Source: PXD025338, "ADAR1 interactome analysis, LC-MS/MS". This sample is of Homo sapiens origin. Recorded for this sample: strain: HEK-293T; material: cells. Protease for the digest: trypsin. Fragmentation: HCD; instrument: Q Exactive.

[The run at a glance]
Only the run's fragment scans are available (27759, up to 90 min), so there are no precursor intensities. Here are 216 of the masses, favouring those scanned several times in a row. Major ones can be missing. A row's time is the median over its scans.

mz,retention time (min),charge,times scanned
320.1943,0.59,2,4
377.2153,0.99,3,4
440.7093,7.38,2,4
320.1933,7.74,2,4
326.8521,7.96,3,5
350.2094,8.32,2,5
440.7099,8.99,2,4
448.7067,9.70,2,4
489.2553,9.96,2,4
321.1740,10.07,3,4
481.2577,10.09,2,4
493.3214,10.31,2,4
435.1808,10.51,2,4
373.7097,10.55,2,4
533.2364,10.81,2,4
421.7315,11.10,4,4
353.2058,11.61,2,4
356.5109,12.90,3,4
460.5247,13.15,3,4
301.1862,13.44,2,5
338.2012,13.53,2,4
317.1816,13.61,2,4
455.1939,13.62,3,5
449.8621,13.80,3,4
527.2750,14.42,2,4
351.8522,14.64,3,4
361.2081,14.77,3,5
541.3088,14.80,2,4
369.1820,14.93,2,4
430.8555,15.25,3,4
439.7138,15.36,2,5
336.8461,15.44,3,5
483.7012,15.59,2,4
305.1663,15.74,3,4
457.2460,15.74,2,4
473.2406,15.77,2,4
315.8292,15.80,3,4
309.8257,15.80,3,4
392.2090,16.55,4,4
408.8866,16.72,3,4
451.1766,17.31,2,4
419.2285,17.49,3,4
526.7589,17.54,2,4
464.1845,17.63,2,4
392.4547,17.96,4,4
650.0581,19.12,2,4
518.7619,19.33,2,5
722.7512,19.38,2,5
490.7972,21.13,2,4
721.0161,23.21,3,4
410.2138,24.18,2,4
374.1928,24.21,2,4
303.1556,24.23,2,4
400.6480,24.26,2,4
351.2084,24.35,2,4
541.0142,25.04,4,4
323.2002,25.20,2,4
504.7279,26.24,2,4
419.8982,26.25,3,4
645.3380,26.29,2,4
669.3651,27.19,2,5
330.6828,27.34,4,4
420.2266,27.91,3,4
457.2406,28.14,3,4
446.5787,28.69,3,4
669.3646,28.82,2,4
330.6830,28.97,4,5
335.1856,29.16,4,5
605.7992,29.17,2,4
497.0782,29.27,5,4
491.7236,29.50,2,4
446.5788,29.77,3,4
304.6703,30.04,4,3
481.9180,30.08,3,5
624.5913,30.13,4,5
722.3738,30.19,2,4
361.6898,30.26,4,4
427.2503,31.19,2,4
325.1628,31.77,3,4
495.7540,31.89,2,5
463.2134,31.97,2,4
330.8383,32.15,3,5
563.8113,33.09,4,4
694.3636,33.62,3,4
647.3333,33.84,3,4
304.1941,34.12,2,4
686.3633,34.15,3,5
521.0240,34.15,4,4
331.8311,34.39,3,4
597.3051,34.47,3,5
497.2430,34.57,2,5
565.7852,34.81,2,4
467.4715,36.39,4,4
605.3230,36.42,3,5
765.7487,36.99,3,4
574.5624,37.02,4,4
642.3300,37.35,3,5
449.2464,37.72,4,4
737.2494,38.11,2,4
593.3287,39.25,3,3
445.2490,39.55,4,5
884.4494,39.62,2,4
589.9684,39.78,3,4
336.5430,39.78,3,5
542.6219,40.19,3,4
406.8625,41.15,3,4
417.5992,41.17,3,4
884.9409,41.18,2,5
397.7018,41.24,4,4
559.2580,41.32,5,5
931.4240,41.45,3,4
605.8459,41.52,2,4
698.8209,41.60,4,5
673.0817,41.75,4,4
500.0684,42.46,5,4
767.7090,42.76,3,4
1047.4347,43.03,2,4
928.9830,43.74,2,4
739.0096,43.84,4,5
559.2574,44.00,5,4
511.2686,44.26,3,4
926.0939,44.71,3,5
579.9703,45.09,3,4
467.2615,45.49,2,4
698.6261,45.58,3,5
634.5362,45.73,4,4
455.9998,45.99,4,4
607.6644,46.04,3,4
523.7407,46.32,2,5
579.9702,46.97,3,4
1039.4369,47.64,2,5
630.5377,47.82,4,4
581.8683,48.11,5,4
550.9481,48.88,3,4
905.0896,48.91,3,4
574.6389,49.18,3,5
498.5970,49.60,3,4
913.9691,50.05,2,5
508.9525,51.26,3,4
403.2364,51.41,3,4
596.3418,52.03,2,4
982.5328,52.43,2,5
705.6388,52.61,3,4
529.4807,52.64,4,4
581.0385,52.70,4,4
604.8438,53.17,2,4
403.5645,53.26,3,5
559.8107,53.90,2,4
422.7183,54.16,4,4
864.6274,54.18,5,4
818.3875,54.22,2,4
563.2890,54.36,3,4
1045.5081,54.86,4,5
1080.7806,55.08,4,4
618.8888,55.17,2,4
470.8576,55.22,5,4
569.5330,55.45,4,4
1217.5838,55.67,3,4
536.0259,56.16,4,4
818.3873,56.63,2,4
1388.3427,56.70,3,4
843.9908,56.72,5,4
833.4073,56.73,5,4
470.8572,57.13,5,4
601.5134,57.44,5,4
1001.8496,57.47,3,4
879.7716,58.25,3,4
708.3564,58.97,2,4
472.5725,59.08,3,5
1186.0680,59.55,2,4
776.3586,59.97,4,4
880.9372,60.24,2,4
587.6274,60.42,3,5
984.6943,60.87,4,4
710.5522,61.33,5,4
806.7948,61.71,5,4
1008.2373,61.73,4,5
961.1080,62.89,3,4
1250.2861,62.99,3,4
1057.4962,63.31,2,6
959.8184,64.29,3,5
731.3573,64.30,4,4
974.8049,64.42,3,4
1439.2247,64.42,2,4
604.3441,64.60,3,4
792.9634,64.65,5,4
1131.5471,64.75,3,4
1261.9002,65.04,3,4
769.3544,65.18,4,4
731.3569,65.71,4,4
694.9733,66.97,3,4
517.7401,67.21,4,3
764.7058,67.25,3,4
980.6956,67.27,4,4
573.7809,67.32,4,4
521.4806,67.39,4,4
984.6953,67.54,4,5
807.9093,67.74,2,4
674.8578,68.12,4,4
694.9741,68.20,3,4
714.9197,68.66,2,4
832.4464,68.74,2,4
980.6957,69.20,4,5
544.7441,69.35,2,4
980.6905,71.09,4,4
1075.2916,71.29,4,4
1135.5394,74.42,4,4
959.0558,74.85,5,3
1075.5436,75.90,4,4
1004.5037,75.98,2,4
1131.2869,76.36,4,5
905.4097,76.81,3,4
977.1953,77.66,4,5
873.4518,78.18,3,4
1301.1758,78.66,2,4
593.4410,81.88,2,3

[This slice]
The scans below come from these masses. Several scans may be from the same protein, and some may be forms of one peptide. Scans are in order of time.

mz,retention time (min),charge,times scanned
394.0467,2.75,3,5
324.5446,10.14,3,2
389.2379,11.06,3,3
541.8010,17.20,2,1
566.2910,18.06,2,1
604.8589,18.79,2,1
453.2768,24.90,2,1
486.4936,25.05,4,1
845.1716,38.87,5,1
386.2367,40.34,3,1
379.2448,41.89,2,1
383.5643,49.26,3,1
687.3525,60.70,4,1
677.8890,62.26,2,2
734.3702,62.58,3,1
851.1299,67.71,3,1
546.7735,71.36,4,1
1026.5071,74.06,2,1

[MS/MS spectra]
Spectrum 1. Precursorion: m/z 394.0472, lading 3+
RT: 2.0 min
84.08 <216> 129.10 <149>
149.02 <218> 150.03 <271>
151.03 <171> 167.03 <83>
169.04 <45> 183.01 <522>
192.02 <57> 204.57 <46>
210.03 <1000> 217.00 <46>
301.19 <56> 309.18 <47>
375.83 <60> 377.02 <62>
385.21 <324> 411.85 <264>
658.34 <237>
Top candidate: no peptide assigned

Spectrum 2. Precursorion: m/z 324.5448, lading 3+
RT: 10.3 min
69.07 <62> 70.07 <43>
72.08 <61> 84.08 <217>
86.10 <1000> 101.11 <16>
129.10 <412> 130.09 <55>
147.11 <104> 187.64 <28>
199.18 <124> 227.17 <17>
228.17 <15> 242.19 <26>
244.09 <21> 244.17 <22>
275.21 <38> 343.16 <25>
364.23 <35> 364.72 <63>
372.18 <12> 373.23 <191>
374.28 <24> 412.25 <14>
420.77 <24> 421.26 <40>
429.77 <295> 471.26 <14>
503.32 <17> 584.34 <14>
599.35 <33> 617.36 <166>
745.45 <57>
Top candidate: IIKNEVKK, good, 90%
Peaks accounted for: 147.11 y1+ | 275.21 y2+ | 374.28 y3+ | 187.64 y3++ | 503.32 y4+ | 617.36 y5+ | 745.45 y6+ | 373.23 y6++ | 429.77 y7++ | 227.17 b2+ | 129.10 y1-H2O+ | 130.09 y1-NH3+ | 599.35 y5-H2O+ | 364.23 y6-H2O++ | 364.72 y6-NH3++ | 420.77 y7-H2O++ | 421.26 y7-NH3++ | 199.18 a2+ | 228.17 VK internal | 242.19 IK internal | 244.09 NE internal | 343.16 NEV internal | 372.18 KNE internal | 471.26 KNEV internal | 72.08 immonium V | 84.08 immonium K-NH3 | 86.10 immonium L/I | 101.11 immonium K

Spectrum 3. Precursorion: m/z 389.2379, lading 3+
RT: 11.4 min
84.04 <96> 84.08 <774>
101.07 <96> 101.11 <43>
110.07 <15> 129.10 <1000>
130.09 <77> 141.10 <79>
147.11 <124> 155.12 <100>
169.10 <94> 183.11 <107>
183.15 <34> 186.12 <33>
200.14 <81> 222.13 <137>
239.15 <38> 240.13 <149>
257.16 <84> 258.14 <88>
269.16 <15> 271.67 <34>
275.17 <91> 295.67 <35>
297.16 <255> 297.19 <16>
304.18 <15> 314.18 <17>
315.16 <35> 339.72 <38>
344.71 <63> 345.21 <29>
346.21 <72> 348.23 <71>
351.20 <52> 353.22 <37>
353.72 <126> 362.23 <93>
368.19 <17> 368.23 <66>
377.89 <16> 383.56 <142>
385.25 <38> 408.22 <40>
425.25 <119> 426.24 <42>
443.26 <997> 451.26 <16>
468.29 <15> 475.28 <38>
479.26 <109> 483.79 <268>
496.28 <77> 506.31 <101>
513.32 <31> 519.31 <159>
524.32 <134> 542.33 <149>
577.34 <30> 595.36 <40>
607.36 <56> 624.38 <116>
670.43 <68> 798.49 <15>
Top candidate: KAPAQKVPAQK, good, 90%
Peaks accounted for: 147.11 y1+ | 275.17 y2+ | 346.21 y3+ | 443.26 y4+ | 222.13 y4++ | 542.33 y5+ | 271.67 y5++ | 670.43 y6+ | 483.79 y9++ | 519.31 y10++ | 200.14 b2+ | 297.19 b3+ | 368.23 b4+ | 624.38 b6+ | 362.23 b7++ | 129.10 y1-H2O+ | 130.09 y1-NH3+ | 257.16 y2-H2O+ | 258.14 y2-NH3+ | 425.25 y4-H2O+ | 475.28 y9-NH3++ | 183.11 b2-NH3+ | 351.20 b4-NH3+ | 479.26 b5-NH3+ | 240.13 b5-NH3++ | 607.36 b6-NH3+ | 304.18 b6-NH3++ | 353.22 b7-H2O++ | 353.72 b7-NH3++ | 101.11 a1+ | 383.56 prec-NH3+++ | 141.10 AP-CO internal | 169.10 AP internal | 297.16 PAQ internal | 524.32 PAQKV internal | 84.04 immonium Q-NH3 | 84.08 immonium K-NH3 | 101.07 immonium Q

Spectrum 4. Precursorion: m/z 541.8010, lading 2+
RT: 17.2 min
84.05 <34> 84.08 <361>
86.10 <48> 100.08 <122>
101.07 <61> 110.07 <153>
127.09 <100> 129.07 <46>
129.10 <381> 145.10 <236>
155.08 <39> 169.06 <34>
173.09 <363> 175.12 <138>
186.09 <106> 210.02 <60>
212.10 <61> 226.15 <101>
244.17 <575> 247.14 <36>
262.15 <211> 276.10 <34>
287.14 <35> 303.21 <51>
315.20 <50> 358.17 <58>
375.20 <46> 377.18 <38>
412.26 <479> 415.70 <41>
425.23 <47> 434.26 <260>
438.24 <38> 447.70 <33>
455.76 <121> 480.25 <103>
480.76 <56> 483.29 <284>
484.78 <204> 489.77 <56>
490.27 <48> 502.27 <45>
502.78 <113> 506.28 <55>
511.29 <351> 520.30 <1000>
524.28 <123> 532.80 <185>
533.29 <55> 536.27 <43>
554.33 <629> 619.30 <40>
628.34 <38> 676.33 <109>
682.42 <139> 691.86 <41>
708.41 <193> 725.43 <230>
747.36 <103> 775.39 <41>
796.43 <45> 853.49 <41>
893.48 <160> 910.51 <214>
Top candidate: ATGQK[+43.0058]AAPAPK, good, 90%
Peaks accounted for: 244.17 y2+ | 315.20 y3+ | 412.26 y4+ | 483.29 y5+ | 554.33 y6+ | 725.43 y7+ | 853.49 y8+ | 910.51 y9+ | 455.76 y9++ | 506.28 y10++ | 173.09 b2+ | 358.17 b4+ | 129.10 y1-H2O+ | 226.15 y2-H2O+ | 708.41 y7-NH3+ | 893.48 y9-NH3+ | 155.08 b2-H2O+ | 212.10 b3-H2O+ | 145.10 a2+ | 532.80 prec-H2O++ | 533.29 prec-NH3++ | 186.09 GQ internal | 287.14 TGQ internal | 84.05 immonium Q-NH3 | 84.08 immonium K-NH3 | 101.07 immonium Q

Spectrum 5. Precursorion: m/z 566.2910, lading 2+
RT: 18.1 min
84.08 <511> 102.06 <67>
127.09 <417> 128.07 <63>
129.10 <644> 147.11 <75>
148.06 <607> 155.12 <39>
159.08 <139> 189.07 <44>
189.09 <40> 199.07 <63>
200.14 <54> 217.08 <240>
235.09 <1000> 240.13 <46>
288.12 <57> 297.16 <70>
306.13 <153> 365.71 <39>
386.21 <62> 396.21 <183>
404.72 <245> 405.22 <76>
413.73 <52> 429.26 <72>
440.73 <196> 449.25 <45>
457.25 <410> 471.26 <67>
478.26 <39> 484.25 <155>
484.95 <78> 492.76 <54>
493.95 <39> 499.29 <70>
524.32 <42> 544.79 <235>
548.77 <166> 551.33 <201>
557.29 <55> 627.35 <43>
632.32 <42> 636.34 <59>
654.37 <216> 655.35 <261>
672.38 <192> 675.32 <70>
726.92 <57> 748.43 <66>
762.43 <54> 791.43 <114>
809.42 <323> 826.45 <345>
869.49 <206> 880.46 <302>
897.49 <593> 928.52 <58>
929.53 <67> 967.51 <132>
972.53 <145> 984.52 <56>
Top candidate: RTQAPTK[+43.0058]ASE, good, 90%
Peaks accounted for: 148.06 y1+ | 235.09 y2+ | 306.13 y3+ | 675.32 y6+ | 386.21 b3+ | 457.25 b4+ | 655.35 b6+ | 826.45 b7+ | 413.73 b7++ | 897.49 b8+ | 449.25 b8++ | 984.52 b9+ | 492.76 b9++ | 217.08 y2-H2O+ | 288.12 y3-H2O+ | 809.42 b7-NH3+ | 404.72 b7-H2O++ | 405.22 b7-NH3++ | 880.46 b8-NH3+ | 440.73 b8-NH3++ | 484.25 b9-NH3++ | 429.26 a4+ | 627.35 a6+ | 869.49 a8+ | 557.29 prec-H2O++ | 159.08 AS internal | 297.16 QAP internal | 102.06 immonium E

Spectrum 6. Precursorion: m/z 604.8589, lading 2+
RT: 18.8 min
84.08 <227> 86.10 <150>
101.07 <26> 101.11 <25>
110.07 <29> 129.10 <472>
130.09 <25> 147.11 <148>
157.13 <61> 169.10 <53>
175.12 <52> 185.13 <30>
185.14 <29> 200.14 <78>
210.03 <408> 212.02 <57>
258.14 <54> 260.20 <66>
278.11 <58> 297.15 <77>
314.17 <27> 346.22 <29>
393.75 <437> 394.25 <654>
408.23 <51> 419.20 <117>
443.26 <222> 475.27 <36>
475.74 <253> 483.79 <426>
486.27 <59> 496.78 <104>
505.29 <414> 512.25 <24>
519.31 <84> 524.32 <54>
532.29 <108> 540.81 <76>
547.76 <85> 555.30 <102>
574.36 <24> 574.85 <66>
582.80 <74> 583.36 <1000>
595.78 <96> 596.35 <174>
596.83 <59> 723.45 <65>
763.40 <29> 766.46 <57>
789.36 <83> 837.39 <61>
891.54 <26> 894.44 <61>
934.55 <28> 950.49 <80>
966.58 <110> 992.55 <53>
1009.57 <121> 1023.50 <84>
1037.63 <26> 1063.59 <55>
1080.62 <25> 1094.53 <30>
Against scan 3, this peptide measures about 43.01 Da heavier. The peaks in common include scan 3's b2+, y1+ and y4+. Moved by the same mass, divided by the ion's charge: scan 3's y9++ to 505.29, y10++ to 540.81.
Top candidate: KAPAQK[+43.0058]VPAQK, good, 85%
Peaks accounted for: 147.11 y1+ | 443.26 y4+ | 1009.57 y9+ | 505.29 y9++ | 1080.62 y10+ | 540.81 y10++ | 200.14 b2+ | 766.46 b7+ | 934.55 b9+ | 129.10 y1-H2O+ | 130.09 y1-NH3+ | 258.14 y2-NH3+ | 992.55 y9-NH3+ | 496.78 y9-NH3++ | 1063.59 y10-NH3+ | 101.11 a1+ | 596.35 prec-NH3++ | 297.15 PAQ internal | 84.08 immonium K-NH3 | 101.07 immonium Q

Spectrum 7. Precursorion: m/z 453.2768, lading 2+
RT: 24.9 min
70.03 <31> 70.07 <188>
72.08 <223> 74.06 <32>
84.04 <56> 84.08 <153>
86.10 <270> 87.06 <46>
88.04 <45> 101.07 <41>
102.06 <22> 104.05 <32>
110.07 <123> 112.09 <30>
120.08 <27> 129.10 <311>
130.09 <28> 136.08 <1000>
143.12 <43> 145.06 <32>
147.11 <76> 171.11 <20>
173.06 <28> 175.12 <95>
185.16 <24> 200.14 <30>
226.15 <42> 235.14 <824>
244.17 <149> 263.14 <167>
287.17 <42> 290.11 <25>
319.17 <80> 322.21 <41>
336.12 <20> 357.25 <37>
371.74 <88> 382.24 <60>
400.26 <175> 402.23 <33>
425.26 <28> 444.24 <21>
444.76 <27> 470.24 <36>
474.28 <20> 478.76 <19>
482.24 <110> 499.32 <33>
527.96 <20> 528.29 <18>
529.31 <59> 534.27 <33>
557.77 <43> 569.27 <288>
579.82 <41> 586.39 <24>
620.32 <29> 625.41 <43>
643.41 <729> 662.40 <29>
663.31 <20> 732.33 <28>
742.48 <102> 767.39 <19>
Top candidate: YVGTKLPK, firm, 99%
Peaks accounted for: 147.11 y1+ | 244.17 y2+ | 357.25 y3+ | 586.39 y5+ | 643.41 y6+ | 322.21 y6++ | 742.48 y7+ | 371.74 y7++ | 263.14 b2+ | 129.10 y1-H2O+ | 130.09 y1-NH3+ | 226.15 y2-H2O+ | 235.14 a2+ | 444.76 prec-NH3++ | 287.17 GTK internal | 400.26 GTKL internal | 70.07 immonium P | 72.08 immonium V | 74.06 immonium T | 84.08 immonium K-NH3 | 86.10 immonium L/I | 136.08 immonium Y
Probable second peptide in the scan: DGYSYGSR/2 at m/z 452.69, with 173.06 b2+ | 175.12 y1+ | 319.17 y3+ | 336.12 b3+ | 482.24 y4+ | 569.27 y5+ | 732.33 y6+

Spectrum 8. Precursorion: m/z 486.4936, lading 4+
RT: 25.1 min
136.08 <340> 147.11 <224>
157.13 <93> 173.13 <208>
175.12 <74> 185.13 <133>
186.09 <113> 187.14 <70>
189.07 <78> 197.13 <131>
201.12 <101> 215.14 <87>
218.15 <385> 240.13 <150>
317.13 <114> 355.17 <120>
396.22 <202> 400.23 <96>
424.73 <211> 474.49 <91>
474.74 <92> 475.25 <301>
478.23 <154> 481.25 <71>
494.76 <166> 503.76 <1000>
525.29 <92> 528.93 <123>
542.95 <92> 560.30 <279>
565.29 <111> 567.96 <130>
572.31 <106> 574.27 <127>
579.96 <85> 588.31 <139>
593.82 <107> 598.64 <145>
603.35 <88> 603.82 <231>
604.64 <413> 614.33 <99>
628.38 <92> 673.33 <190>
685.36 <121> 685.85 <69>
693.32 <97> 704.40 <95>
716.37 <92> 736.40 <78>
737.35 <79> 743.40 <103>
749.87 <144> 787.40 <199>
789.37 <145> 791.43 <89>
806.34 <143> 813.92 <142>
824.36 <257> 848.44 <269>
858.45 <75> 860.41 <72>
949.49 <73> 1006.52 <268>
Top candidate: MGQKEYSIGTGSTKQEAK, firm, 99%
Peaks accounted for: 147.11 y1+ | 218.15 y2+ | 475.25 y4+ | 603.35 y5+ | 704.40 y6+ | 791.43 y7+ | 396.22 y7++ | 848.44 y8+ | 424.73 y8++ | 949.49 y9+ | 1006.52 y10+ | 503.76 y10++ | 560.30 y11++ | 603.82 y12++ | 685.36 y13++ | 749.87 y14++ | 813.92 y15++ | 542.95 y15+++ | 604.64 y17+++ | 189.07 b2+ | 317.13 b3+ | 574.27 b5+ | 824.36 b7+ | 201.12 y2-NH3+ | 494.76 y10-H2O++ | 806.34 b7-H2O+ | 186.09 GQ internal | 136.08 immonium Y

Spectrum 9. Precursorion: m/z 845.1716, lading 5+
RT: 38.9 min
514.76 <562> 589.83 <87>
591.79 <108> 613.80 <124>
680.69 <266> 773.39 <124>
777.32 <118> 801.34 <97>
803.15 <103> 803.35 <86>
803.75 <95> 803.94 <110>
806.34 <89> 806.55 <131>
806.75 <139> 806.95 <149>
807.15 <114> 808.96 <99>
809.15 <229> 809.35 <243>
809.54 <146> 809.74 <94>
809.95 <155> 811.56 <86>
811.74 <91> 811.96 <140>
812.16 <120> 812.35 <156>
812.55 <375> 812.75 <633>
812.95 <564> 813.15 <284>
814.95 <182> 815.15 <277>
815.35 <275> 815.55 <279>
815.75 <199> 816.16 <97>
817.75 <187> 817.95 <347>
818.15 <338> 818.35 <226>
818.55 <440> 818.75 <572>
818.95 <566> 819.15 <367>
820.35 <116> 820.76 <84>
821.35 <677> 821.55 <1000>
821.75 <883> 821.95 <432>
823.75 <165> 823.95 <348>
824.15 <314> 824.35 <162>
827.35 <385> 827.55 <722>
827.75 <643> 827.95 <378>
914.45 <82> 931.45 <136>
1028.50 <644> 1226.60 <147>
Top candidate: not identified

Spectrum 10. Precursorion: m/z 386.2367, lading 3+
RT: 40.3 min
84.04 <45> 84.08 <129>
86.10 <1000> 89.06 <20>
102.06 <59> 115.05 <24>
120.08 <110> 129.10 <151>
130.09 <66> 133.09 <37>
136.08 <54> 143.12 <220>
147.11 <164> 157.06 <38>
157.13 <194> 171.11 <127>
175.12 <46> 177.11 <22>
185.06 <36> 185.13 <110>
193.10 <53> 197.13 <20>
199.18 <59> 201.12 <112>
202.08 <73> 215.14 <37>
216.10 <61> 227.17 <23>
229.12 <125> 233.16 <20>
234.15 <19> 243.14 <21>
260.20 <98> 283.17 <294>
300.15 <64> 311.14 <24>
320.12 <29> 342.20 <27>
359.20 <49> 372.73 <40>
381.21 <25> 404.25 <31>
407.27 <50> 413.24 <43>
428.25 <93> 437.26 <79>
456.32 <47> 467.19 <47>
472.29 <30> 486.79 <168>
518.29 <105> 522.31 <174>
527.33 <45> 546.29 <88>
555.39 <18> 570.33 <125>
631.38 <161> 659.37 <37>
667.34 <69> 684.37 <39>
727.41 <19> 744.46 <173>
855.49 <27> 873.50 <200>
Top candidate: LAVEILNKEK, firm, 99%
Peaks accounted for: 147.11 y1+ | 404.25 y3+ | 518.29 y4+ | 631.38 y5+ | 744.46 y6+ | 372.73 y6++ | 873.50 y7+ | 437.26 y7++ | 486.79 y8++ | 522.31 y9++ | 185.13 b2+ | 413.24 b4+ | 129.10 y1-H2O+ | 130.09 y1-NH3+ | 855.49 y7-H2O+ | 428.25 y7-H2O++ | 157.13 a2+ | 143.12 AV-CO internal | 171.11 AV internal | 199.18 IL-CO internal | 201.12 VE-CO internal | 227.17 IL internal | 229.12 VE internal | 243.14 NK internal | 300.15 AVE internal | 342.20 VEI internal | 84.04 immonium E-H2O | 84.08 immonium K-NH3 | 86.10 immonium L/I | 102.06 immonium E

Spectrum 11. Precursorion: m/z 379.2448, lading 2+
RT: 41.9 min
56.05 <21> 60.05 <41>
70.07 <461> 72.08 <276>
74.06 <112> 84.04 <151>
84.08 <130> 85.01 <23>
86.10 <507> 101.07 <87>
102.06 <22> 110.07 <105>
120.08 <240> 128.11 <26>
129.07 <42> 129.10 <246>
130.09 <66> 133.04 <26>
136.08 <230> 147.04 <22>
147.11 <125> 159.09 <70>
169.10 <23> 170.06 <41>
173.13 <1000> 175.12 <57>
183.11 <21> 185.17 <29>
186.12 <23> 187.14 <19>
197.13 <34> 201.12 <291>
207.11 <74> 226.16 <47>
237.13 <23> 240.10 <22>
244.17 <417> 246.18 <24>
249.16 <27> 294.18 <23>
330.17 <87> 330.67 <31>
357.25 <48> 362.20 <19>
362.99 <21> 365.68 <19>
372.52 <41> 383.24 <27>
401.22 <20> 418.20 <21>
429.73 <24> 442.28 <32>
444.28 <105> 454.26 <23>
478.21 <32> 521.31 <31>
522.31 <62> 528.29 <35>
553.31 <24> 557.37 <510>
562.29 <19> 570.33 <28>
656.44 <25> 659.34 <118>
Top candidate: TVISLPK, firm, 99%
Peaks accounted for: 147.11 y1+ | 244.17 y2+ | 357.25 y3+ | 444.28 y4+ | 557.37 y5+ | 656.44 y6+ | 201.12 b2+ | 129.10 y1-H2O+ | 130.09 y1-NH3+ | 226.16 y2-H2O+ | 183.11 b2-H2O+ | 74.06 a1+ | 173.13 a2+ | 60.05 immonium S | 70.07 immonium P | 72.08 immonium V | 84.08 immonium K-NH3 | 86.10 immonium L/I

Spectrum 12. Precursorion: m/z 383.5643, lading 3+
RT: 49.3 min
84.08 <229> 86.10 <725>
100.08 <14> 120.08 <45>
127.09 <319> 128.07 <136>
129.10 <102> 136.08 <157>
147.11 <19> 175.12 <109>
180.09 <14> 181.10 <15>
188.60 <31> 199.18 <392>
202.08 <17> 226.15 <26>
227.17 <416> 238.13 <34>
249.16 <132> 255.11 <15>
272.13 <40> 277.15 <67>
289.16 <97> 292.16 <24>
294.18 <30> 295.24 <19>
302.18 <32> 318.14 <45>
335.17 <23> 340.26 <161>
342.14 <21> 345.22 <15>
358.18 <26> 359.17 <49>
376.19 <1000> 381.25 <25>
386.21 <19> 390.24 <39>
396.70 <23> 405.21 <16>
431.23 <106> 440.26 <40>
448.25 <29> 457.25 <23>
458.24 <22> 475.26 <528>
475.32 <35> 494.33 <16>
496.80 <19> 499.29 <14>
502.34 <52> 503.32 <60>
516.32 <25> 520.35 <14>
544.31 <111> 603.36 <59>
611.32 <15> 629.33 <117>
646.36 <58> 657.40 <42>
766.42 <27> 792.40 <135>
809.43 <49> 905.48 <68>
Top candidate: LLIYK[+43.0058]VSNR, good, 90%
Peaks accounted for: 175.12 y1+ | 289.16 y2+ | 376.19 y3+ | 188.60 y3++ | 475.26 y4+ | 238.13 y4++ | 646.36 y5+ | 809.43 y6+ | 405.21 y6++ | 227.17 b2+ | 340.26 b3+ | 503.32 b4+ | 272.13 y2-NH3+ | 358.18 y3-H2O+ | 359.17 y3-NH3+ | 180.09 y3-NH3++ | 457.25 y4-H2O+ | 458.24 y4-NH3+ | 629.33 y5-NH3+ | 792.40 y6-NH3+ | 396.70 y6-NH3++ | 905.48 y7-NH3+ | 657.40 b5-NH3+ | 199.18 a2+ | 475.32 a4+ | 202.08 SN internal | 249.16 IY-CO internal | 277.15 IY internal | 335.17 YK[+43.0058] internal | 390.24 LIY internal | 448.25 IYK[+43.0058] internal | 86.10 immonium L/I | 136.08 immonium Y

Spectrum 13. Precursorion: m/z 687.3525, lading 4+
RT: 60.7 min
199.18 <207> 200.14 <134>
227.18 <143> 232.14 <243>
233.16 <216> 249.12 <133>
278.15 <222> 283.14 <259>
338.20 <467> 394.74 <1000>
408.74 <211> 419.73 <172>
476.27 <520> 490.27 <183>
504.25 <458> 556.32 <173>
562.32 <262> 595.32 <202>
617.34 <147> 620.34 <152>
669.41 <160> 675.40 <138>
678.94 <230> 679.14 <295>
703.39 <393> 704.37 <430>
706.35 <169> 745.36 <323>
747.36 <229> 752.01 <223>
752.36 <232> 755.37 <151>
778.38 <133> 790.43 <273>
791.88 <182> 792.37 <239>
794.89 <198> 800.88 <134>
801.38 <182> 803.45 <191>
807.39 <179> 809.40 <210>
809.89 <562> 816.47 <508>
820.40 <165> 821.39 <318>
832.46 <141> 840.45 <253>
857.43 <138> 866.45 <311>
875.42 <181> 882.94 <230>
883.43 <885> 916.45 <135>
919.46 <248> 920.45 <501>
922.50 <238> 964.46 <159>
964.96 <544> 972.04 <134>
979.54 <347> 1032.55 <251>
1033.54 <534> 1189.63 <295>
Top candidate: no confident match

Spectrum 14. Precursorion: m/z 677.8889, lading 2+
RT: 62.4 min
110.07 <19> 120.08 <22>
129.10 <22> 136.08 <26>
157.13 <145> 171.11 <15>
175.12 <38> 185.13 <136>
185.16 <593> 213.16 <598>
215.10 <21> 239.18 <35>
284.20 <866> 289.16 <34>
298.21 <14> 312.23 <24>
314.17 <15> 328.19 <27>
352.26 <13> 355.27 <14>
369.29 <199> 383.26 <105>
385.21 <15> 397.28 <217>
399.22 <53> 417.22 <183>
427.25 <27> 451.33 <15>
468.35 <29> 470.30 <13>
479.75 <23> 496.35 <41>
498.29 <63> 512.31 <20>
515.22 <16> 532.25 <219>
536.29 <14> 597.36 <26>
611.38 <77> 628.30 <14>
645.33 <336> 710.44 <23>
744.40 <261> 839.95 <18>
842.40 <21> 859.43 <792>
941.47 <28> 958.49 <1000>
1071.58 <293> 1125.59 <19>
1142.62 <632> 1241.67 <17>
Top candidate: LVAIVDVIDQNR, firm, 99%
Peaks accounted for: 175.12 y1+ | 289.16 y2+ | 417.22 y3+ | 532.25 y4+ | 645.33 y5+ | 744.40 y6+ | 859.43 y7+ | 958.49 y8+ | 479.75 y8++ | 1071.58 y9+ | 536.29 y9++ | 1142.62 y10+ | 1241.67 y11+ | 213.16 b2+ | 284.20 b3+ | 397.28 b4+ | 496.35 b5+ | 611.38 b6+ | 710.44 b7+ | 515.22 y4-NH3+ | 842.40 y7-NH3+ | 941.47 y8-NH3+ | 1125.59 y10-NH3+ | 185.16 a2+ | 369.29 a4+ | 468.35 a5+ | 157.13 AI-CO internal | 171.11 VA internal | 185.13 AI internal | 215.10 VD internal | 314.17 VDV internal | 328.19 IVD internal | 383.26 VAIV internal | 399.22 AIVD internal | 427.25 IVDV internal

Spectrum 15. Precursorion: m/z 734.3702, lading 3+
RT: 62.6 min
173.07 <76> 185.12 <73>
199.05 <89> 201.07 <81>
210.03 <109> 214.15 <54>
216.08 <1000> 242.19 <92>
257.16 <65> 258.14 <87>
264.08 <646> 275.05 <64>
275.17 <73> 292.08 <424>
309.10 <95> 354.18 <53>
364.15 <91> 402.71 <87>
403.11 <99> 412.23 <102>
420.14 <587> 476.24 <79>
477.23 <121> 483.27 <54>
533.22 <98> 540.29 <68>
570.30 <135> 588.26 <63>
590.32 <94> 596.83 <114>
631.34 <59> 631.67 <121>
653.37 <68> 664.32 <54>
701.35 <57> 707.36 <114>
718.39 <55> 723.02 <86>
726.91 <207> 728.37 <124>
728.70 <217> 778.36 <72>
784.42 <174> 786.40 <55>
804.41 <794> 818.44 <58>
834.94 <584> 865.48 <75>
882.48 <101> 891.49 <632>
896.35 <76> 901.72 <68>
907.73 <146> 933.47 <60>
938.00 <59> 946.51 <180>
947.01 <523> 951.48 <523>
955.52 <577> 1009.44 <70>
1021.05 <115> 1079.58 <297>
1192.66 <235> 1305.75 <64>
Top candidate: C[+57.0215]MQLTDFILKFPHSAHQK, firm, 99%
Peaks accounted for: 275.17 y2+ | 412.23 y3+ | 483.27 y4+ | 570.30 y5+ | 707.36 y6+ | 354.18 y6++ | 804.41 y7+ | 402.71 y7++ | 951.48 y8+ | 476.24 y8++ | 1079.58 y9+ | 540.29 y9++ | 1192.66 y10+ | 596.83 y10++ | 1305.75 y11+ | 653.37 y11++ | 726.91 y12++ | 784.42 y13++ | 834.94 y14++ | 891.49 y15++ | 955.52 y16++ | 292.08 b2+ | 420.14 b3+ | 533.22 b4+ | 1009.44 b8+ | 257.16 y2-H2O+ | 258.14 y2-NH3+ | 786.40 y7-H2O+ | 933.47 y8-H2O+ | 718.39 y12-NH3++ | 882.48 y15-H2O++ | 946.51 y16-H2O++ | 947.01 y16-NH3++ | 403.11 b3-NH3+ | 264.08 a2+ | 728.37 prec-H2O+++ | 728.70 prec-NH3+++ | 242.19 LK internal | 364.15 TDF internal | 477.23 LTDF internal

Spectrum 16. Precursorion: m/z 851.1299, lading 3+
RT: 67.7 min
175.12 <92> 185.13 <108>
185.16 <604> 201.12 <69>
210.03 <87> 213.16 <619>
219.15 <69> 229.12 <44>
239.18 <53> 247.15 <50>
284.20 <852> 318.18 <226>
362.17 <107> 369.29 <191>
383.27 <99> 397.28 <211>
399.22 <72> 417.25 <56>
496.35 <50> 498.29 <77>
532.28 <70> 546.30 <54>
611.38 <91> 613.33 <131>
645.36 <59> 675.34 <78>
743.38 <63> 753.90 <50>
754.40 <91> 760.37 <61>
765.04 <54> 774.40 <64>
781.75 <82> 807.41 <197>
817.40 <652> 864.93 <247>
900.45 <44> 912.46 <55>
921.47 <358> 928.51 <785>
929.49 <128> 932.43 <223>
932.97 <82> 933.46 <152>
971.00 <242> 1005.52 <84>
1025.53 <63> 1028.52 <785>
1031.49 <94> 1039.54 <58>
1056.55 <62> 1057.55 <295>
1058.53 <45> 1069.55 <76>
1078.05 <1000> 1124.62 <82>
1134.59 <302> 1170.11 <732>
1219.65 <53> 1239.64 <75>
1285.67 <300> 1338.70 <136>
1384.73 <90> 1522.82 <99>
Compared with scan 14, the neutral mass is about 1196.60 Da heavier. The peaks in common include scan 14's b2+, b3+, b4+, b5+, b6+ and y1+. Shifted by that mass, divided by the ion's charge: scan 14's y8++ to 1078.05 (y19++ here), y9++ to 1134.59 (y20++ here).
Top candidate: LVAIVDVIDQNRALVDGPC[+57.0215]TQVR, firm, 99%
Peaks accounted for: 175.12 y1+ | 760.37 y6+ | 817.40 y7+ | 932.43 y8+ | 1031.49 y9+ | 743.38 y13++ | 807.41 y14++ | 864.93 y15++ | 921.47 y16++ | 971.00 y17++ | 1028.52 y18++ | 1078.05 y19++ | 1134.59 y20++ | 1170.11 y21++ | 1219.65 y22++ | 213.16 b2+ | 284.20 b3+ | 397.28 b4+ | 496.35 b5+ | 611.38 b6+ | 912.46 y16-H2O++ | 1069.55 y19-NH3++ | 185.16 a2+ | 369.29 a4+ | 185.13 AI internal | 201.12 ID-CO internal | 229.12 ID internal | 383.27 VAIV internal | 399.22 AIVD internal
Probable second peptide in the scan: AVFVDLEPTVIDEVR/2 at m/z 851.46, with 318.18 b3+ | 417.25 b4+ | 532.28 b5+ | 645.36 b6+ | 774.40 b7+ | 928.51 y8+ | 1057.55 y9+ | 1285.67 y11+ | 1384.73 y12+

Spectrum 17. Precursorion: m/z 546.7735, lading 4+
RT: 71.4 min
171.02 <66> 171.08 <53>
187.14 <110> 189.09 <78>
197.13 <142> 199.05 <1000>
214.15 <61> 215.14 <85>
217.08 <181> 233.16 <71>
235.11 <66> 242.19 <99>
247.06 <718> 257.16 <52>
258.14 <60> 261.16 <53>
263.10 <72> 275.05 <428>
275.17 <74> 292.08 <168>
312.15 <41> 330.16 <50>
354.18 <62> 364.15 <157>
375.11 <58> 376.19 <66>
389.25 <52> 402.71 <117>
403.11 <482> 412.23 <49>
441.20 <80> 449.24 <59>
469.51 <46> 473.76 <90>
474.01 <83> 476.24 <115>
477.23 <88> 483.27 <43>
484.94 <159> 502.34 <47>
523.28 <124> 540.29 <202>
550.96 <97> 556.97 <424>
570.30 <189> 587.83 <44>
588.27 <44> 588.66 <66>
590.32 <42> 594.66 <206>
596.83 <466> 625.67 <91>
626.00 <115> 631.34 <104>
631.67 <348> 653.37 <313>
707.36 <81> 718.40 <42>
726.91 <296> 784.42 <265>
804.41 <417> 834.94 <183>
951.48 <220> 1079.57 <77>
Compared with scan 15, this peptide measures about 17.02 Da lighter. The peaks in common include that scan's y8++, y9+, y9++, y10++, y11++, y12++, y13++ and y14++. Shifted by that mass: scan 15's b2+ to 275.05, b3+ to 403.11.
Top candidate: C[+39.9949]MQLTDFILKFPHSAHQK, fair, 75%
Peaks accounted for: 275.17 y2+ | 412.23 y3+ | 483.27 y4+ | 570.30 y5+ | 707.36 y6+ | 354.18 y6++ | 804.41 y7+ | 402.71 y7++ | 951.48 y8+ | 476.24 y8++ | 1079.57 y9+ | 540.29 y9++ | 596.83 y10++ | 653.37 y11++ | 726.91 y12++ | 484.94 y12+++ | 784.42 y13++ | 523.28 y13+++ | 834.94 y14++ | 556.97 y14+++ | 594.66 y15+++ | 275.05 b2+ | 403.11 b3+ | 257.16 y2-H2O+ | 258.14 y2-NH3+ | 587.83 y10-H2O++ | 718.40 y12-NH3++ | 247.06 a2+ | 375.11 a3+ | 187.14 LT-CO internal | 189.09 TD-CO internal | 197.13 LT-H2O internal | 215.14 LT internal | 217.08 TD internal | 233.16 FI-CO internal | 235.11 DF-CO internal | 242.19 LK internal | 261.16 FI internal | 263.10 DF internal | 312.15 LTD-H2O internal | 330.16 LTD internal | 364.15 TDF internal | 376.19 DFI internal | 389.25 LKF internal | 477.23 LTDF internal | 502.34 FILK internal

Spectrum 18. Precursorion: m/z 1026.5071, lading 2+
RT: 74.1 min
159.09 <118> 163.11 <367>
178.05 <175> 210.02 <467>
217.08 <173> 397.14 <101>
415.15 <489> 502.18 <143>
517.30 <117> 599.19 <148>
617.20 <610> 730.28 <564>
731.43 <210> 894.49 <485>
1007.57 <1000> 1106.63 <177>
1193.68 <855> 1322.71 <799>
Top candidate: [-17.0265]-QSSESDIESVIYTIEAVAK, firm, 99%
Peaks accounted for: 517.30 y5+ | 731.43 y7+ | 894.49 y8+ | 1007.57 y9+ | 1106.63 y10+ | 1193.68 y11+ | 1322.71 y12+ | 415.15 b4+ | 502.18 b5+ | 617.20 b6+ | 730.28 b7+ | 397.14 b4-H2O+ | 599.19 b6-H2O+ | 217.08 SE internal

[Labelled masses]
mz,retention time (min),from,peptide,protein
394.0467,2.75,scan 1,unlabelled,-
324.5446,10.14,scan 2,IIKNEVKK,RPL14
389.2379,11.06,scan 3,KAPAQKVPAQK,RPL14
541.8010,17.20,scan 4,ATGQK[+43.0058]AAPAPK,RPL14
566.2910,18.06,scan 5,RTQAPTK[+43.0058]ASE,RPL29
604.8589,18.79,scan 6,KAPAQK[+43.0058]VPAQK,RPL14
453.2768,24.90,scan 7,YVGTKLPK,AKAP8L
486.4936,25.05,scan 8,MGQKEYSIGTGSTKQEAK,EIF2AK2
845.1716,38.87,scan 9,unlabelled,-
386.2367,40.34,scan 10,LAVEILNKEK,EIF2AK2
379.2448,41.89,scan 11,TVISLPK,ZFC3H1
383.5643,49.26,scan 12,LLIYK[+43.0058]VSNR,-
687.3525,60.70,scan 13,unlabelled,-
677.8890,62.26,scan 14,LVAIVDVIDQNR,RPL14
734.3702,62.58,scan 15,C[+57.0215]MQLTDFILKFPHSAHQK,RPL14
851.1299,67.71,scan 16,LVAIVDVIDQNRALVDGPC[+57.0215]TQVR,RPL14
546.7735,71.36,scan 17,C[+39.9949]MQLTDFILKFPHSAHQK (uncertain),"RPL14, if the peptide is right"
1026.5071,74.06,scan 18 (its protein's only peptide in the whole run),[-17.0265]-QSSESDIESVIYTIEAVAK,BBX (rests on one peptide)

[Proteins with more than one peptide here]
- Scans 2, 3, 4, 6, 14, 15 and 16: 6 peptides of Large ribosomal subunit protein eL14 (RPL14, P50914). These scans cover residues 24-46, 54-71, 122-129 and 172-193 of its 215 residues. Scan 17 may belong here too.
- Scans 8 and 10: 2 peptides of Interferon-induced, double-stranded RNA-activated protein kinase (EIF2AK2, P19525). These scans cover residues 70-79 and 137-154 of its 551 residues.